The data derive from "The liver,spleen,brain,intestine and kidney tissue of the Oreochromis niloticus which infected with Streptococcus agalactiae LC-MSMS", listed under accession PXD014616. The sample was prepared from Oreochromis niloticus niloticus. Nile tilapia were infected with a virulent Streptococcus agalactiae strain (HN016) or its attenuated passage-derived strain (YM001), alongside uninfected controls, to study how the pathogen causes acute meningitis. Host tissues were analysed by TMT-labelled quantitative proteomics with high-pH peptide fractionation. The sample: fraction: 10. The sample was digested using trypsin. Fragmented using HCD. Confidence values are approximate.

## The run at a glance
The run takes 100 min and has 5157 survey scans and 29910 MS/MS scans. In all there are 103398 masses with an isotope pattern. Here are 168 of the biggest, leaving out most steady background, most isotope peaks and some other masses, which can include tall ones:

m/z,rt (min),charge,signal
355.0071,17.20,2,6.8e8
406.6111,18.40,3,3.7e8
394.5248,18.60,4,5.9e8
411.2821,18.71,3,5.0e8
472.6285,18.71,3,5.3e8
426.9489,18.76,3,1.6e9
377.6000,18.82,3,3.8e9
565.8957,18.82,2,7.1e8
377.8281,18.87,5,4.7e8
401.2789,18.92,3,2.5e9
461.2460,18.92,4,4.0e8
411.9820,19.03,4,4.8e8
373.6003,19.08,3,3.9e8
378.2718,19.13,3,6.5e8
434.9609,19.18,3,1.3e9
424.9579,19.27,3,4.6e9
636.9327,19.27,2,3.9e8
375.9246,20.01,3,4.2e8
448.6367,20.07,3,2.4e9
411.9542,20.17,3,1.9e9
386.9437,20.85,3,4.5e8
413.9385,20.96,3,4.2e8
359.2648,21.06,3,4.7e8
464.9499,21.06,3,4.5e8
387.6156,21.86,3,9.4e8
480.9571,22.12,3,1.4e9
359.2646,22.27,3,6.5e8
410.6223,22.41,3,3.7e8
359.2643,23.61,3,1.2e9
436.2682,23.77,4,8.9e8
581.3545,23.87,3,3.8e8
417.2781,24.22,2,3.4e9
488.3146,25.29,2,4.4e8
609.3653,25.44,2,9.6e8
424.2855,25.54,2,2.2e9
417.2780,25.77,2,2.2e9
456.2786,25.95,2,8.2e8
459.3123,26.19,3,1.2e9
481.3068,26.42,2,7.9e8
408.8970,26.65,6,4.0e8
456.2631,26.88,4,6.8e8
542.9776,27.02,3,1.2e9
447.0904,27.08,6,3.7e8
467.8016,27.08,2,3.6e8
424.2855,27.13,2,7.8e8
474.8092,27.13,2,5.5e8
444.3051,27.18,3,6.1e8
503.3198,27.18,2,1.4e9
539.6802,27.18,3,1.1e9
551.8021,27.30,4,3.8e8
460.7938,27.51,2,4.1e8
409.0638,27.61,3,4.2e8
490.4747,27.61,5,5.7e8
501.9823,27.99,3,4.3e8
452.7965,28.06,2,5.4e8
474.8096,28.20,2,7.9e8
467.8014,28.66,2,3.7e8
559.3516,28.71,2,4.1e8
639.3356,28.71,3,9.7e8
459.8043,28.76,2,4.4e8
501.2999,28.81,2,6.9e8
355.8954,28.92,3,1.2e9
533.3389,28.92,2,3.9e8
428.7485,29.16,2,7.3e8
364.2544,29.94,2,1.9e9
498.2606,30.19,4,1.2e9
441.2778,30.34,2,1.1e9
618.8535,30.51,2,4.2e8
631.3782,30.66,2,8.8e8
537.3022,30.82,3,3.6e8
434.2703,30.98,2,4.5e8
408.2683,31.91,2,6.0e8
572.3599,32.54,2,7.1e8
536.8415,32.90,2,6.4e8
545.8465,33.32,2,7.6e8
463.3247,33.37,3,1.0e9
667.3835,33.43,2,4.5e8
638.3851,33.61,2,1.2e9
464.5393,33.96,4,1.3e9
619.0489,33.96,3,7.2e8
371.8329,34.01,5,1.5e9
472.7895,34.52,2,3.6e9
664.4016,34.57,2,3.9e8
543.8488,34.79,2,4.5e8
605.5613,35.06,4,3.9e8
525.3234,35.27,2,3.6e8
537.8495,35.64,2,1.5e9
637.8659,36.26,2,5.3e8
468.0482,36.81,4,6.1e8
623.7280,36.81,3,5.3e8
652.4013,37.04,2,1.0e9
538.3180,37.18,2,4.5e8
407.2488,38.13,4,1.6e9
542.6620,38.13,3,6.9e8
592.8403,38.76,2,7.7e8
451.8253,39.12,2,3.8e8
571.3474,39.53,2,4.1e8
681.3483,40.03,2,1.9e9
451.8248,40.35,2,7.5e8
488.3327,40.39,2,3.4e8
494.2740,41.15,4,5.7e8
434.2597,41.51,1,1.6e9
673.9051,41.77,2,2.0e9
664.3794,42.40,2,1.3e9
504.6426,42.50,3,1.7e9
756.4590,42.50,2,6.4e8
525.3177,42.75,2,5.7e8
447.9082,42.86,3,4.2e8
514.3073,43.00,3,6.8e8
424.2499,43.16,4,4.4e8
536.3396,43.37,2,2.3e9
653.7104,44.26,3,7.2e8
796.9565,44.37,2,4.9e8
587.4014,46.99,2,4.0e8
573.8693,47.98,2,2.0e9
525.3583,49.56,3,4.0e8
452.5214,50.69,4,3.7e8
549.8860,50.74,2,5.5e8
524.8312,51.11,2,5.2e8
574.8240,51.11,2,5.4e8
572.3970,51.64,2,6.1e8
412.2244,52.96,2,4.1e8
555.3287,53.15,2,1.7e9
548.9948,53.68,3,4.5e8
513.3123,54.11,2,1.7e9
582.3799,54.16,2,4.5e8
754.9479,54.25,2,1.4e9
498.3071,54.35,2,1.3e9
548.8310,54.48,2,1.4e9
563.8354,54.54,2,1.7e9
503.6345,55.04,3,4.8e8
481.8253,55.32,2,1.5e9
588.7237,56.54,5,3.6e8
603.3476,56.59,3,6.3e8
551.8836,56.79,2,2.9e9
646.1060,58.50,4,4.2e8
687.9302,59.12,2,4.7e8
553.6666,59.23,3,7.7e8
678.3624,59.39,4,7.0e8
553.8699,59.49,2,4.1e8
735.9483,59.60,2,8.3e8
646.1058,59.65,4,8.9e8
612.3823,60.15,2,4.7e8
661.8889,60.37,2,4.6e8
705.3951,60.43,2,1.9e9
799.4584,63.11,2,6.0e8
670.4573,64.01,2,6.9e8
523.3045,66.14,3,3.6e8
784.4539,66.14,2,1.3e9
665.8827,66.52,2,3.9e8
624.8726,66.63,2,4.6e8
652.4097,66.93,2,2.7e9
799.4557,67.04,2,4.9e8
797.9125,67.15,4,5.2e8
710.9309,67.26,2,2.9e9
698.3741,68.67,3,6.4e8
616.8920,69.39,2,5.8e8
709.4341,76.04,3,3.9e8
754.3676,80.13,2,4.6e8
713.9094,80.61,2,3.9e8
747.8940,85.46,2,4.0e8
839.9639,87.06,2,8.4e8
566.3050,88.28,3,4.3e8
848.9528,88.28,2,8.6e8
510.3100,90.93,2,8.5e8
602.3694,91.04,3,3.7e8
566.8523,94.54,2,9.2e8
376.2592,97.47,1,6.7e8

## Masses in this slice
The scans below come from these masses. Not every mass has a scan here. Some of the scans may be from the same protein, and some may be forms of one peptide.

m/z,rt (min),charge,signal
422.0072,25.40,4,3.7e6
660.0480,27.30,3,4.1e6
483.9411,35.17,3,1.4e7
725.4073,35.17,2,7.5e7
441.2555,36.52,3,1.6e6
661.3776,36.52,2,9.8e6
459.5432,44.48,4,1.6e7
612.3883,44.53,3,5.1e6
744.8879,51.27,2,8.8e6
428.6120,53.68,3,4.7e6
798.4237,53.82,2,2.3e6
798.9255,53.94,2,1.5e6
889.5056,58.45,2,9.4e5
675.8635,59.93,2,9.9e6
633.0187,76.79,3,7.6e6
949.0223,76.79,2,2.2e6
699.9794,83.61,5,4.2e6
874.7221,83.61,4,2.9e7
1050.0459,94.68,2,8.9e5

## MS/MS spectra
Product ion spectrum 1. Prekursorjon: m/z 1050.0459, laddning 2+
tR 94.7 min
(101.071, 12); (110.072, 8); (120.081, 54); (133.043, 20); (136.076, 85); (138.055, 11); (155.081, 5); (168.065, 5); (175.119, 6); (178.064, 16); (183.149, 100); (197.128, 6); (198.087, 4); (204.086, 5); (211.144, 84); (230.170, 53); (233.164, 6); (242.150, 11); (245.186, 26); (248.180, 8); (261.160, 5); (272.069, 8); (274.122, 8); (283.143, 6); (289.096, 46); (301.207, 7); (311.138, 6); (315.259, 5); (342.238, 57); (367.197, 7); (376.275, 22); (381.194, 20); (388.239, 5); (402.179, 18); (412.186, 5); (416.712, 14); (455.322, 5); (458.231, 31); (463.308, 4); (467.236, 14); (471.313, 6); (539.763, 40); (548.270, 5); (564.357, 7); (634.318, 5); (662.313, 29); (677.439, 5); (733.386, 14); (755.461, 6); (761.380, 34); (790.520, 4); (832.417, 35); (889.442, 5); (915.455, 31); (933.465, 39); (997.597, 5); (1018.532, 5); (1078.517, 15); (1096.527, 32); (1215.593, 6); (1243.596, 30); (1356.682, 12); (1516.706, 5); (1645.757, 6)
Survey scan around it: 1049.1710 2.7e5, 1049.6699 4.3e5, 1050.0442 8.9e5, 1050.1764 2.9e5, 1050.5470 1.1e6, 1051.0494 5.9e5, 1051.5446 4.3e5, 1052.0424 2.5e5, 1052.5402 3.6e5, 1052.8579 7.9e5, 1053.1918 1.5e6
Peptide call: (+229.16)-ASC(+57.02)NVATYFIC(+57.02)QLPLL 99%
Ion assignments:
immonium Q 101.07
immonium F 120.08
immonium C(cam) 133.04
immonium Y 136.08
internal LP-CO 183.15
internal LP 211.14
tag ion 230.17
internal FI-CO 233.16
internal QL 242.15
y2 245.19
internal FI 261.16
internal IC(+57.02) 274.12
internal YF-CO 283.14
internal C(+57.02)Q 289.10
b1 301.21
internal YF 311.14
y3 342.24
b2 388.24
internal IC(+57.02)Q 402.18
internal TYF 412.19
y4 455.32
b3 548.27
a4 634.32
b4 662.31
a5 733.39
b5 761.38
b6 832.42
b7-H2O 915.46
b7 933.47
b8-H2O 1078.52
b8 1096.53
a9 1215.59
b9 1243.60
b10 1356.68
b11 1516.71

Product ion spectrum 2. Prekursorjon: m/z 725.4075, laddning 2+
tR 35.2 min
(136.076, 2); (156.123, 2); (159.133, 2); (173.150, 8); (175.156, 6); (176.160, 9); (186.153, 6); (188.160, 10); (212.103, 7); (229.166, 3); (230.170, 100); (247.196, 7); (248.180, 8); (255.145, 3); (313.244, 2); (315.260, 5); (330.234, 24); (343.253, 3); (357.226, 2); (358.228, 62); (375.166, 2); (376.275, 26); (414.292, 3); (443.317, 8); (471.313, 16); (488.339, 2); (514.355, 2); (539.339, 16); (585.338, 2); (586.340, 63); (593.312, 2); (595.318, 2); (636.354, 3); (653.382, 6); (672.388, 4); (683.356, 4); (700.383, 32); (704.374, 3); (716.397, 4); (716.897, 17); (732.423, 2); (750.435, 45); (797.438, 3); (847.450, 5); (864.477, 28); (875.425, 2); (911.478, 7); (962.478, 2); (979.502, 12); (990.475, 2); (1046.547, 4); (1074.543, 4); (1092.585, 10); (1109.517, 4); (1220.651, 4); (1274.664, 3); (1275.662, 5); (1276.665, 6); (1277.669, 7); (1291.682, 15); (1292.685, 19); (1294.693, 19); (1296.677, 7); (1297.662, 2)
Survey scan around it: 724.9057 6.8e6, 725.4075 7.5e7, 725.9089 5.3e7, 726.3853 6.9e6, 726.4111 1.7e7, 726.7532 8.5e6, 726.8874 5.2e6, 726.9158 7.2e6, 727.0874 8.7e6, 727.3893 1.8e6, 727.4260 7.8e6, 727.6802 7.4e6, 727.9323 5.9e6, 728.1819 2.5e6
Peptide call: (+229.16)-QIDNPNYK(+229.16) 99%
Ion assignments:
immonium Y 136.08
internal NP 212.10
tag ion 230.17
a1 330.23
b1 358.23
internal PNY 375.17
y1 376.28
a2 443.32
b2 471.31
y2 539.34
b3 586.34
y3-NH3 636.35
y3 653.38
a4 672.39
b4-NH3 683.36
b4 700.38
prec-H2O++ 716.40
prec-NH3++ 716.90
y4-H2O 732.42
y4 750.44
b5 797.44
y5-NH3 847.45
y5 864.48
b6 911.48
y6-NH3 962.48
y6 979.50
a7 1046.55
b7 1074.54
y7 1092.59

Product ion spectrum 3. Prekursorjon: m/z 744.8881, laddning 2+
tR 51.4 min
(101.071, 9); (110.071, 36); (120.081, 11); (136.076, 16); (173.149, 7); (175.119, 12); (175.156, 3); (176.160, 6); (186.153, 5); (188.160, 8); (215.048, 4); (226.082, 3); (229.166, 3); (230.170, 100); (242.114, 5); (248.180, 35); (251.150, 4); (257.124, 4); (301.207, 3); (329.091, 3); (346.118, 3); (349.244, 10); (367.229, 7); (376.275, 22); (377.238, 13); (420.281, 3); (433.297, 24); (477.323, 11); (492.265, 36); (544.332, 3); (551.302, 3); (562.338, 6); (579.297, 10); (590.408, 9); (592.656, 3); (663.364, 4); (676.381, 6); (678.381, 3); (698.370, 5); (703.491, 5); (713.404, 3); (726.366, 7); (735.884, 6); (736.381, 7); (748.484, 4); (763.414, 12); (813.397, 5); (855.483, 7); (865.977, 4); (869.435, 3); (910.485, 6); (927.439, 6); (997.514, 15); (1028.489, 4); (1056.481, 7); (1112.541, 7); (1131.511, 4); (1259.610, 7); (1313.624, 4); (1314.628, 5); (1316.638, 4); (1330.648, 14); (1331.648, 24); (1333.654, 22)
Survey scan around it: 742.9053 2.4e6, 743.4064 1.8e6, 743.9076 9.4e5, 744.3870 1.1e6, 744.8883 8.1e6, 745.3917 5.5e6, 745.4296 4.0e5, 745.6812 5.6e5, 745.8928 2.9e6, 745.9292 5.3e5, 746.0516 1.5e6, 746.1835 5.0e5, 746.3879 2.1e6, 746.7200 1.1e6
Peptide call: (+229.16)-FDSFSNEGK(+229.16) 99%
Ion assignments:
immonium F 120.08
tag ion 230.17
a1 349.24
y1 376.28
b1 377.24
y2 433.30
b2 492.27
y3-H2O 544.33
a3 551.30
y3 562.34
b3 579.30
y4 676.38
a4 698.37
b4 726.37
prec-H2O++ 735.88
prec-NH3++ 736.38
y5 763.41
b5 813.40
y6 910.49
b6 927.44
y7 997.51
a7 1028.49
b7 1056.48
y8 1112.54

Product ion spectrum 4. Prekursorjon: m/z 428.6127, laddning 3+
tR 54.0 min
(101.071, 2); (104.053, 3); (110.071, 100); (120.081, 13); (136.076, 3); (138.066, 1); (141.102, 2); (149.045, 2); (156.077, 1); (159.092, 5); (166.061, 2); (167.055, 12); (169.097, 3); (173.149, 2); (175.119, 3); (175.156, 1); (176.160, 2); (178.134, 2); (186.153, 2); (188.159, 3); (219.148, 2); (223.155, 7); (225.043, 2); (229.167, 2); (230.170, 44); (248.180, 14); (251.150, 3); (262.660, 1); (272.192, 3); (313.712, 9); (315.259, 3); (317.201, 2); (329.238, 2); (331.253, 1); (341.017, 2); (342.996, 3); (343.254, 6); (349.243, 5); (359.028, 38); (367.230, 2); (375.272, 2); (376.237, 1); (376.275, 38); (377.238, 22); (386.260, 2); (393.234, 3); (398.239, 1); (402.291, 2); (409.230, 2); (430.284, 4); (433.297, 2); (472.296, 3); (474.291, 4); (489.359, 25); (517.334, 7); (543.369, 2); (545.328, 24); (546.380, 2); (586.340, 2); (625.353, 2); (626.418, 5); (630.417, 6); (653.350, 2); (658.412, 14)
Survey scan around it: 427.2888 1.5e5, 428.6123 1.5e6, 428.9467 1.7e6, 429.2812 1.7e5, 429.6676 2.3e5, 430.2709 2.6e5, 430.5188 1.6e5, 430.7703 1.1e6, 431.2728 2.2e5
Peptide call: (+229.16)-FPAIHIK(+229.16) 98%
Ion assignments:
immonium H 110.07
immonium F 120.08
internal PA-CO 141.10
internal PA 169.10
internal IH-CO 223.16
tag ion 230.17
internal IH 251.15
y3++ 313.71
a1 349.24
y1 376.28
b1 377.24
b5++ 398.24
b2 474.29
y2 489.36
a3 517.33
b3 545.33
y3 626.42
a4 630.42
b4 658.41

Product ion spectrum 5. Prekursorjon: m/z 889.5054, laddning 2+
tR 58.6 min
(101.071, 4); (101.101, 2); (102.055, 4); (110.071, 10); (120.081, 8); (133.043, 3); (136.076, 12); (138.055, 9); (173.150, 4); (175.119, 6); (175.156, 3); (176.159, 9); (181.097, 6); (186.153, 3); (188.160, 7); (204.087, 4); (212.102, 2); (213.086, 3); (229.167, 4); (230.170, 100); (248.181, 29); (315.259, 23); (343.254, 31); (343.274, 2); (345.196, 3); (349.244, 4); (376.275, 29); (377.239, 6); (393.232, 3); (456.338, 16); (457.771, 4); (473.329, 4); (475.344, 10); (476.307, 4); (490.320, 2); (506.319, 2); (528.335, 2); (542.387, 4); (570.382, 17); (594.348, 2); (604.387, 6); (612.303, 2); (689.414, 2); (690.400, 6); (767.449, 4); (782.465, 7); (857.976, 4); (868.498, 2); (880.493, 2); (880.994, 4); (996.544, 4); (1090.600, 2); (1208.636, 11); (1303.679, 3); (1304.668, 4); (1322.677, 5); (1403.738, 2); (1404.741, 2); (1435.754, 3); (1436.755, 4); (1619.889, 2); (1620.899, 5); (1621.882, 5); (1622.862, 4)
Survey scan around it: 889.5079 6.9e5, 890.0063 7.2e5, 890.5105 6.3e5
Peptide call: (+229.16)-ILNPDQTYEVK(+229.16) 99%
Ion assignments:
immonium Q 101.07
immonium E 102.06
immonium Y 136.08
internal NP 212.10
internal PD 213.09
tag ion 230.17
a1 315.26
b1 343.25
y1 376.28
b2 456.34
y2 475.34
a3 542.39
b3 570.38
y3 604.39
y4 767.45
b5 782.47
y5 868.50
prec-NH3++ 880.99
y8 1208.64
b9 1303.68
y9-H2O 1304.67
y9 1322.68
y10 1435.75
y10 M+1 1436.76

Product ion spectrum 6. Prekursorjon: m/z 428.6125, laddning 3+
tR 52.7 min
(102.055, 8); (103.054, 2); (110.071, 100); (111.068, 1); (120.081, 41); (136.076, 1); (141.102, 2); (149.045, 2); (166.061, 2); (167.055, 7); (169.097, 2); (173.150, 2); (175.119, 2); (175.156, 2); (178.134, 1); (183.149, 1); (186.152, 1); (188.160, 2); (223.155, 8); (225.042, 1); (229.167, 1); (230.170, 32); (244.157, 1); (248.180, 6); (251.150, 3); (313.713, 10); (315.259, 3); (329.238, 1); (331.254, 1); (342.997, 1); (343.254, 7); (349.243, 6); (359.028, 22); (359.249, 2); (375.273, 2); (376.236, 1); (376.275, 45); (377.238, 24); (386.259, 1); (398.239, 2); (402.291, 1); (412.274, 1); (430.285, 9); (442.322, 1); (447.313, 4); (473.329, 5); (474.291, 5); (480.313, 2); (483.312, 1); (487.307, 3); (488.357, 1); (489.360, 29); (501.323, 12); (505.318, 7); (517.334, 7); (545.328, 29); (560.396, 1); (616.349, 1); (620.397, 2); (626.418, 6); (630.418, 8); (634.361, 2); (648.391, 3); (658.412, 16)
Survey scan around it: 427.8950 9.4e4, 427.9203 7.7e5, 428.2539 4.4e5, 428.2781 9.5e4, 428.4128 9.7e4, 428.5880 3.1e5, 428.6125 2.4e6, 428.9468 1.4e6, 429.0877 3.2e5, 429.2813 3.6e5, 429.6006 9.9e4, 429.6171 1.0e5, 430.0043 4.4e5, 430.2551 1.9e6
Same precursor as scan 4. The peaks in common include that scan's b2, b3, b4, b5++, y1, y2, y3 and y3++.
Peptide call: (+229.16)-FPAIHIK(+229.16) 99%
Ion assignments:
immonium H 110.07
immonium F 120.08
internal PA-CO 141.10
internal PA 169.10
internal IH-CO 223.16
tag ion 230.17
internal IH 251.15
y3++ 313.71
a1 349.24
y1-NH3 359.25
y1 376.28
b1 377.24
b5++ 398.24
b2 474.29
y2 489.36
a3 517.33
b3 545.33
y3 626.42
a4 630.42
b4 658.41

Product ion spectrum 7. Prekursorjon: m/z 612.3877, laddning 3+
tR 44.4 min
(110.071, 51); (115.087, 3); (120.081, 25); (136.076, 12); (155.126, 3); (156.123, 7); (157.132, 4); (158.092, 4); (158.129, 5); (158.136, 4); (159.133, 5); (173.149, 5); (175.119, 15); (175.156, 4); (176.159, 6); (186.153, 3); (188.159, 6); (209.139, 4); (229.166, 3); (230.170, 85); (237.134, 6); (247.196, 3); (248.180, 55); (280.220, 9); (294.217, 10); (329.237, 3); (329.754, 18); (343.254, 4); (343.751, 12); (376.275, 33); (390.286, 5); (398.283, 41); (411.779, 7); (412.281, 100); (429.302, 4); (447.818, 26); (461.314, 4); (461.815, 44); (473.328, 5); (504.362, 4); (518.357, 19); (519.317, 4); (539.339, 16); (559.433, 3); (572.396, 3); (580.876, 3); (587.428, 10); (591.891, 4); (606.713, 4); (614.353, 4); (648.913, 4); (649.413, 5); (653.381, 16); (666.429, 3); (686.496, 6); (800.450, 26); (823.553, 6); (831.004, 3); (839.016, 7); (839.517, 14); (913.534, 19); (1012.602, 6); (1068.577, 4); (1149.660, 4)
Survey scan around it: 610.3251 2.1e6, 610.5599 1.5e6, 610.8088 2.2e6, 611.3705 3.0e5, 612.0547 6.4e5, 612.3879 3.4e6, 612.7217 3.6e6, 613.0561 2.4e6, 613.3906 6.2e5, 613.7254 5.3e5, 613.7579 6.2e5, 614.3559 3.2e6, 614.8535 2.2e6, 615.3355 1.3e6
Peptide call: (+229.16)-K(+229.16)VHVIFNYK(+229.16) 99%
Ion assignments:
immonium H 110.07
immonium F 120.08
immonium Y 136.08
internal VH-CO 209.14
tag ion 230.17
internal VH 237.13
b1++ 294.22
b2++ 343.75
y1 376.28
b3++ 412.28
b4++ 461.82
b5++ 518.36
y2 539.34
a1 559.43
b1 587.43
b6++ 591.89
prec-NH3+++ 606.71
b7++ 648.91
b7++ M+1 649.41
y3 653.38
b2 686.50
y4 800.45
b3 823.55
y5 913.53
y6 1012.60
y7 1149.66

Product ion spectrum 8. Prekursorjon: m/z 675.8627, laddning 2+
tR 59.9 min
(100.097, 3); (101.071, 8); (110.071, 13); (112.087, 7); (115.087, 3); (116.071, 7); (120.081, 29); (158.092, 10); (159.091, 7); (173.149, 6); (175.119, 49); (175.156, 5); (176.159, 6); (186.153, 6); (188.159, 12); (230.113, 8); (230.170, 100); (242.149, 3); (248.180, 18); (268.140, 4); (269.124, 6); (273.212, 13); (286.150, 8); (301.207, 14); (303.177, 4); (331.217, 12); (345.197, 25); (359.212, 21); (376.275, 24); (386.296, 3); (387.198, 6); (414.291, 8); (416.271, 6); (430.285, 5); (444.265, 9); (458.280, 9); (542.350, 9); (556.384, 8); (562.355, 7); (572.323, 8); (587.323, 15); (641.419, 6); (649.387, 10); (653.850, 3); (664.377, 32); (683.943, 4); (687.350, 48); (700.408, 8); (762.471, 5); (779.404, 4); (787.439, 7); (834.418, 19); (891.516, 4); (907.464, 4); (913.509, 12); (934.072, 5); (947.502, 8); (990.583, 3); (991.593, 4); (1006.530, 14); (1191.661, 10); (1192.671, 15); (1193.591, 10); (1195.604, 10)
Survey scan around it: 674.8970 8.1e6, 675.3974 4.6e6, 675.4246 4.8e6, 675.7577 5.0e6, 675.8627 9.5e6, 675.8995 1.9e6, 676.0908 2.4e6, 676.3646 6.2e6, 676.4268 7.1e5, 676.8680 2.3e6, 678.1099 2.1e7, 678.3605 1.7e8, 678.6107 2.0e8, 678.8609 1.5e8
Peptide call: (+229.16)-DVQDFLTQR 99%
Ion assignments:
immonium Q 101.07
immonium R-NH3 112.09
immonium F 120.08
y1-NH3 158.09
y1 175.12
tag ion 230.17
y2-NH3 286.15
y2 303.18
b1 345.20
y3-NH3 387.20
a2 416.27
b2 444.27
b3 572.32
y5 664.38
b4 687.35
y6 779.40
b5 834.42
y7 907.46
b6 947.50
y8 1006.53

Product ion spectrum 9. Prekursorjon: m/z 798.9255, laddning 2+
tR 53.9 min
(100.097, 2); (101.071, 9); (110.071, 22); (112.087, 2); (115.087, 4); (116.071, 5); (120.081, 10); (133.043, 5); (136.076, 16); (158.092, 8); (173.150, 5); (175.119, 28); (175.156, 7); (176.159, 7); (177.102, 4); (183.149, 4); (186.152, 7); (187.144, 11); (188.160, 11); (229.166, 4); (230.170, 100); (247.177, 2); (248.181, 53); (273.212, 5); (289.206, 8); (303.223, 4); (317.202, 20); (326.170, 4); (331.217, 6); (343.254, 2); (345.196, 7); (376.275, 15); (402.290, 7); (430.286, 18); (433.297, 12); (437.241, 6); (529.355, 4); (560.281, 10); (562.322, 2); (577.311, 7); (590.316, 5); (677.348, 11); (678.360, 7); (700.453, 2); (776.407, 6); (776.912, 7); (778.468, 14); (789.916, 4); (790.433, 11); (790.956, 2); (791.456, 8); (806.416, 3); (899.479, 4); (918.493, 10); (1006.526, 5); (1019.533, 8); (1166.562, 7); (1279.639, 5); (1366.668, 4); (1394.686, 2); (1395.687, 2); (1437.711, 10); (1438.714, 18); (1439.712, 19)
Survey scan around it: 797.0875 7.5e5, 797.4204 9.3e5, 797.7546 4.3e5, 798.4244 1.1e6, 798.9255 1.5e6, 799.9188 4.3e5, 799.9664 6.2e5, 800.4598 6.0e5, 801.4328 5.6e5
Peptide call: (+229.16)-SIC(+57.02)SLQTPTGFR as its M+1 isotope 99%
Ion assignments:
immonium Q 101.07
immonium R-NH3 112.09
immonium F 120.08
immonium C(cam) 133.04
y1-NH3 158.09
y1 175.12
tag ion 230.17
a1 289.21
b1 317.20
a2 402.29
b2 430.29
y5-NH3 560.28
a3 562.32
y5 577.31
b3 590.32
b4 677.35
y6 678.36
prec-NH3++ 789.92
b5 790.43
y7 806.42
b6 918.49
y9 1006.53
b7 1019.53
y10 1166.56
y11 1279.64

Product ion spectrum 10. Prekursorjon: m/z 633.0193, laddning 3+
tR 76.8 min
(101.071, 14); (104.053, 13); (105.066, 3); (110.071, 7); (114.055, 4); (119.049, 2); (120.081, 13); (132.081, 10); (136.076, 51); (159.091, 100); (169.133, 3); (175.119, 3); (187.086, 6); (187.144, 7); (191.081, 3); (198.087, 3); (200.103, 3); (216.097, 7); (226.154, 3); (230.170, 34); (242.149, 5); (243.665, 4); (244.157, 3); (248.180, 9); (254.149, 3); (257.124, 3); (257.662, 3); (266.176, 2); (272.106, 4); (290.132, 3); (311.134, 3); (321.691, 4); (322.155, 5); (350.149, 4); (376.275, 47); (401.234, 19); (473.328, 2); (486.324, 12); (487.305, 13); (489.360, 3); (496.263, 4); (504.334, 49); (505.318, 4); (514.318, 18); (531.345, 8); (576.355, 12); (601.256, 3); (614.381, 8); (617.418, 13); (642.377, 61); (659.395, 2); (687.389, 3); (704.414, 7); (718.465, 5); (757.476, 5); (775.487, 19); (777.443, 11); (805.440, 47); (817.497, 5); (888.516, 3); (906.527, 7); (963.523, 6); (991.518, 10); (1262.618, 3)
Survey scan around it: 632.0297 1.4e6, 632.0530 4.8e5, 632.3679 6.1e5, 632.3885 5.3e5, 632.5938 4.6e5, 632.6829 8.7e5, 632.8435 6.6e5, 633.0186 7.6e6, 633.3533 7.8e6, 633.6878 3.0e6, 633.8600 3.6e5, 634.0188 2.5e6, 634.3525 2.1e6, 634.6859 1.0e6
Peptide call: (+229.16)-GNLQYWMGTIQK(+229.16) 99%
Ion assignments:
immonium Q 101.07
immonium M 104.05
immonium Y 136.08
immonium W 159.09
tag ion 230.17
internal LQ 242.15
y2-NH3++ 244.16
internal YW-CO 322.16
internal YW 350.15
y1 376.28
b2 401.23
a3 486.32
y2-NH3 487.31
y2 504.33
b3 514.32
a4 614.38
y3 617.42
b4 642.38
y4 718.47
y5-H2O 757.48
y5 775.49
a5 777.44
b5 805.44
y6-H2O 888.52
y6 906.53
a6 963.52
b6 991.52
b9-H2O 1262.62

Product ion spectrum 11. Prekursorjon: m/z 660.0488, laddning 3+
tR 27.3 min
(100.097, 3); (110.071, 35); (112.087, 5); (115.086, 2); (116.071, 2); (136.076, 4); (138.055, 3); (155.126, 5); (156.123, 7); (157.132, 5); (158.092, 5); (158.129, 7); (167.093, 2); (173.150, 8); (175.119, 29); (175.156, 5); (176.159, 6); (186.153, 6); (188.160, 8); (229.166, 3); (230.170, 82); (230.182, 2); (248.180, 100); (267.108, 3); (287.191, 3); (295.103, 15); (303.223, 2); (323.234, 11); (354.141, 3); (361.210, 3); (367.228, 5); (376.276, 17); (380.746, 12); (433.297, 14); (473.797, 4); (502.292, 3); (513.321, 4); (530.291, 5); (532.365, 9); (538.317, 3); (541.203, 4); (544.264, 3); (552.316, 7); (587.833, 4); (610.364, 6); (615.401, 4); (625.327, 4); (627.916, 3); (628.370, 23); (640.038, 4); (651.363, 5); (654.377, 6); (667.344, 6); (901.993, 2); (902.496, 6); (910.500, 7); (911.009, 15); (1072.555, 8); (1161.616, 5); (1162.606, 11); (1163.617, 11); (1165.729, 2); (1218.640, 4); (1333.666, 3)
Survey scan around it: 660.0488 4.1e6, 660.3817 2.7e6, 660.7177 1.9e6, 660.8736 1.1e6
Peptide call: (+229.16)-MK(+229.16)QEQDDLK(+229.16)R 90%
Ion assignments:
immonium R-NH3 112.09
y1-NH3 158.09
y1 175.12
tag ion 230.17
y3++ 323.23
b1 361.21
y4++ 380.75
y6++ 502.29
b5++ 552.32
prec-NH3+++ 654.38
b7++ 667.34
b6 1218.64
b7 1333.67

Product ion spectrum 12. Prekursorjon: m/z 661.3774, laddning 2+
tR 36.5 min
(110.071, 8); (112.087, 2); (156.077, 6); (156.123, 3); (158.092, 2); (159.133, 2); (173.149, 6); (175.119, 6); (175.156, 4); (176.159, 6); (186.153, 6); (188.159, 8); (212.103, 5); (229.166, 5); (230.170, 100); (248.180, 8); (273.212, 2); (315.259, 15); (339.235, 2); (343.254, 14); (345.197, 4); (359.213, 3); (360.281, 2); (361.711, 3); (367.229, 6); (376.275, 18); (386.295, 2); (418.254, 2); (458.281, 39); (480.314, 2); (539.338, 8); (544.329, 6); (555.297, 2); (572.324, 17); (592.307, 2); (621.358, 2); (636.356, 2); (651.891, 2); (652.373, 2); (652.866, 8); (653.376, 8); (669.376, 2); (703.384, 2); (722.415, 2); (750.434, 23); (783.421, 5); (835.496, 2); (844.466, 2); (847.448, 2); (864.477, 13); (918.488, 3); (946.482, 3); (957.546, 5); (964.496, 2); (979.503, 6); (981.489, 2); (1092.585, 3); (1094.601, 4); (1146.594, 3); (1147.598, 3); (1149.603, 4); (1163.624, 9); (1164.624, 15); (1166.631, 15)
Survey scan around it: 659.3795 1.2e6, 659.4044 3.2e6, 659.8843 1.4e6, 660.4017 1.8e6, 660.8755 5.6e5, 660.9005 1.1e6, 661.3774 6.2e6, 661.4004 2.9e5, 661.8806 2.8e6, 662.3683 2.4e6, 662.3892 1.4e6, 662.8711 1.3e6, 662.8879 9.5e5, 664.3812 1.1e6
Compared with scan 2, the neutral mass is about 128.06 Da lighter. Recurring here: scan 2's y1, y2, y3, y4, y5 and y6. Moved by the same mass: that scan's b2 to 343.25 (b1 here), b3 to 458.28 (b2 here), b4 to 572.32 (b3 here), b5 to 669.38 (b4 here), b6 to 783.42 (b5 here).
Peptide call: (+229.16)-IDNPNYK(+229.16) 99%
Ion assignments:
internal NP 212.10
tag ion 230.17
a1 315.26
b1 343.25
y1 376.28
b2 458.28
y2 539.34
a3 544.33
b3-NH3 555.30
b3 572.32
y3-NH3 636.36
prec-H2O++ 652.37
prec-NH3++ 652.87
y3 653.38
b4 669.38
y4 750.43
b5 783.42
y5-NH3 847.45
y5 864.48
a6 918.49
b6 946.48
y6 979.50

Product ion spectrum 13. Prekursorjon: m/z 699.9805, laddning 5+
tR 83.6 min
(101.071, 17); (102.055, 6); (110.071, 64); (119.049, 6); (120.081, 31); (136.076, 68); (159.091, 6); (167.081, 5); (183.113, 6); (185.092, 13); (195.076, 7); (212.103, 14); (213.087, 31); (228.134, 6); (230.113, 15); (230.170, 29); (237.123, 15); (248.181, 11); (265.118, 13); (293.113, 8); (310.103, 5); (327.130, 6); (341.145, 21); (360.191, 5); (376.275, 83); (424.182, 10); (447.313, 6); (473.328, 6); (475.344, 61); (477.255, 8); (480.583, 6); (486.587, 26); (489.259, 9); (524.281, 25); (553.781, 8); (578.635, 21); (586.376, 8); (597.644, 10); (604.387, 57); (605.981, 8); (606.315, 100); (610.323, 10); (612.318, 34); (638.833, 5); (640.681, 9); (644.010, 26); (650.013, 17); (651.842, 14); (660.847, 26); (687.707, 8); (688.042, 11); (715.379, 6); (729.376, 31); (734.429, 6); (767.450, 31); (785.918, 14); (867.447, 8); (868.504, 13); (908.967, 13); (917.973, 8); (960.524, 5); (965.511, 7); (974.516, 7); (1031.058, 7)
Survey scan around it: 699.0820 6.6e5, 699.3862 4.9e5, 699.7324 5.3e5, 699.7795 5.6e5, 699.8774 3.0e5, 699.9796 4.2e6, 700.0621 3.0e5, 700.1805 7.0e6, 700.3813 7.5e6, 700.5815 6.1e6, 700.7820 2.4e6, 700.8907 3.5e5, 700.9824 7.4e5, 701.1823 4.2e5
Against scan 5, this peptide measures about 1717.87 Da heavier. Shared peaks include that scan's y1, y2, y3, y4 and y5.
Peptide call: (+229.16)-C(+57.02)K(+229.16)DDELTHLYTLILNPDQTYEVK(+229.16) 99%
Ion assignments:
immonium Q 101.07
immonium E 102.06
immonium H 110.07
immonium Y 136.08
internal PD-CO 185.09
internal NP 212.10
internal PD 213.09
internal LN 228.13
internal QT 230.11
tag ion 230.17
internal YT-CO 237.12
internal YT 265.12
internal YE 293.11
internal NPD 327.13
internal PDQ 341.15
y1 376.28
y2 475.34
b8+++ 486.59
b4++ 489.26
b9+++ 524.28
b5++ 553.78
b10+++ 578.64
y3-H2O 586.38
y3 604.39
b6++ 610.32
b11+++ 612.32
b12+++ 650.01
b7-H2O++ 651.84
b7++ 660.85
b13+++ 687.71
b13+++ M+1 688.04
b8++ 729.38
y4 767.45
b9++ 785.92
b10++ 867.45
y5 868.50
b11-H2O++ 908.97
b11++ 917.97
b12-H2O++ 965.51
b12++ 974.52
b13++ 1031.06

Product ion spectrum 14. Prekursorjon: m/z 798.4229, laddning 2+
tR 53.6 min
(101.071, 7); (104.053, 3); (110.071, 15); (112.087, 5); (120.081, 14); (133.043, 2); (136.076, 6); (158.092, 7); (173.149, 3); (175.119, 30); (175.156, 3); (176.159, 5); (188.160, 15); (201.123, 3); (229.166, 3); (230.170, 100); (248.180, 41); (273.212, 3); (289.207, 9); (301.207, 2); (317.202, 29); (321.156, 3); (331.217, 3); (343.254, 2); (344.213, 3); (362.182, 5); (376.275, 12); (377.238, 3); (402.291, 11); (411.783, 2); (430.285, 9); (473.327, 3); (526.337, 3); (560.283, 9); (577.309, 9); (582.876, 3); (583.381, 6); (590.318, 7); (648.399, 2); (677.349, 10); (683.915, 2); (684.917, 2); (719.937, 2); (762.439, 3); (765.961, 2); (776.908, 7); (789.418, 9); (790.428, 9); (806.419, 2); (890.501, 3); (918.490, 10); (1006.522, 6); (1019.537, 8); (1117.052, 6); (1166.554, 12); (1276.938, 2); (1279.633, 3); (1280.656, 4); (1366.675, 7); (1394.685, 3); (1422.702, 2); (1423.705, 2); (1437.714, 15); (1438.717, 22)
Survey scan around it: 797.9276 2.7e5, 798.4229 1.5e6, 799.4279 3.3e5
Peptide call: (+229.16)-SIC(+57.02)SLQTPTGFR 99%
Ion assignments:
immonium Q 101.07
immonium R-NH3 112.09
immonium F 120.08
immonium C(cam) 133.04
y1-NH3 158.09
y1 175.12
tag ion 230.17
a1 289.21
b1 317.20
y3-NH3 362.18
a2 402.29
b2 430.29
y5-NH3 560.28
y5 577.31
b3 590.32
b4 677.35
a5 762.44
prec-H2O++ 789.42
b5 790.43
y7 806.42
a6 890.50
b6 918.49
y9 1006.52
b7 1019.54
y10 1166.55
y11 1279.63

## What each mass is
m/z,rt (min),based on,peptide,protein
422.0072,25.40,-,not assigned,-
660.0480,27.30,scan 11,(+229.16)-MK(+229.16)QEQDDLK(+229.16)R,calr3b
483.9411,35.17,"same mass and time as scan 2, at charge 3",(+229.16)-QIDNPNYK(+229.16),calr3b
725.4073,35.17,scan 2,(+229.16)-QIDNPNYK(+229.16),calr3b
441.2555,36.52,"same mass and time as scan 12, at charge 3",(+229.16)-IDNPNYK(+229.16),calr3b
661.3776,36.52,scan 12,(+229.16)-IDNPNYK(+229.16),calr3b
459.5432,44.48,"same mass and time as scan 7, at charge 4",(+229.16)-K(+229.16)VHVIFNYK(+229.16),calr3b
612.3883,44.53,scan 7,(+229.16)-K(+229.16)VHVIFNYK(+229.16),calr3b
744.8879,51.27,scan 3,(+229.16)-FDSFSNEGK(+229.16),calr3b
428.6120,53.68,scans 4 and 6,(+229.16)-FPAIHIK(+229.16),si:dkey-26c10.5
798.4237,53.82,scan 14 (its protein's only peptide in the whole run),(+229.16)-SIC(+57.02)SLQTPTGFR,arylamine N-acetyltransferase (I3KXR2) (rests on one peptide)
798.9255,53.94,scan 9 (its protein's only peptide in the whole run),(+229.16)-SIC(+57.02)SLQTPTGFR as its M+1 isotope,arylamine N-acetyltransferase (I3KXR2) (rests on one peptide)
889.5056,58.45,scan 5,(+229.16)-ILNPDQTYEVK(+229.16),calr3b
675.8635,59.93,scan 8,(+229.16)-DVQDFLTQR,si:dkey-26c10.5
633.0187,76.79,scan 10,(+229.16)-GNLQYWMGTIQK(+229.16),si:dkey-26c10.5
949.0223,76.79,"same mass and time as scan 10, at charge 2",(+229.16)-GNLQYWMGTIQK(+229.16),si:dkey-26c10.5
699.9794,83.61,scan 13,(+229.16)-C(+57.02)K(+229.16)DDELTHLYTLILNPDQTYEVK(+229.16),calr3b
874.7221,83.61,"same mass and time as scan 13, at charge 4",(+229.16)-C(+57.02)K(+229.16)DDELTHLYTLILNPDQTYEVK(+229.16),calr3b
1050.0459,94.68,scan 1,(+229.16)-ASC(+57.02)NVATYFIC(+57.02)QLPLL,si:dkey-26c10.5

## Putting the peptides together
- Scans 1, 4, 6, 8 and 10: 4 peptides of Si:dkey-26c10.5 (si:dkey-26c10.5, A0A669DBY6). These scans cover residues 135-141, 190-210 and 252-267 of its 267 residues.
- Scans 2, 3, 5, 7, 11, 12 and 13: 7 peptides of Calreticulin (calr3b, A0A669EL89). These scans cover residues 91-99, 153-161, 173-195, 289-296 and 367-376 of its 429 residues.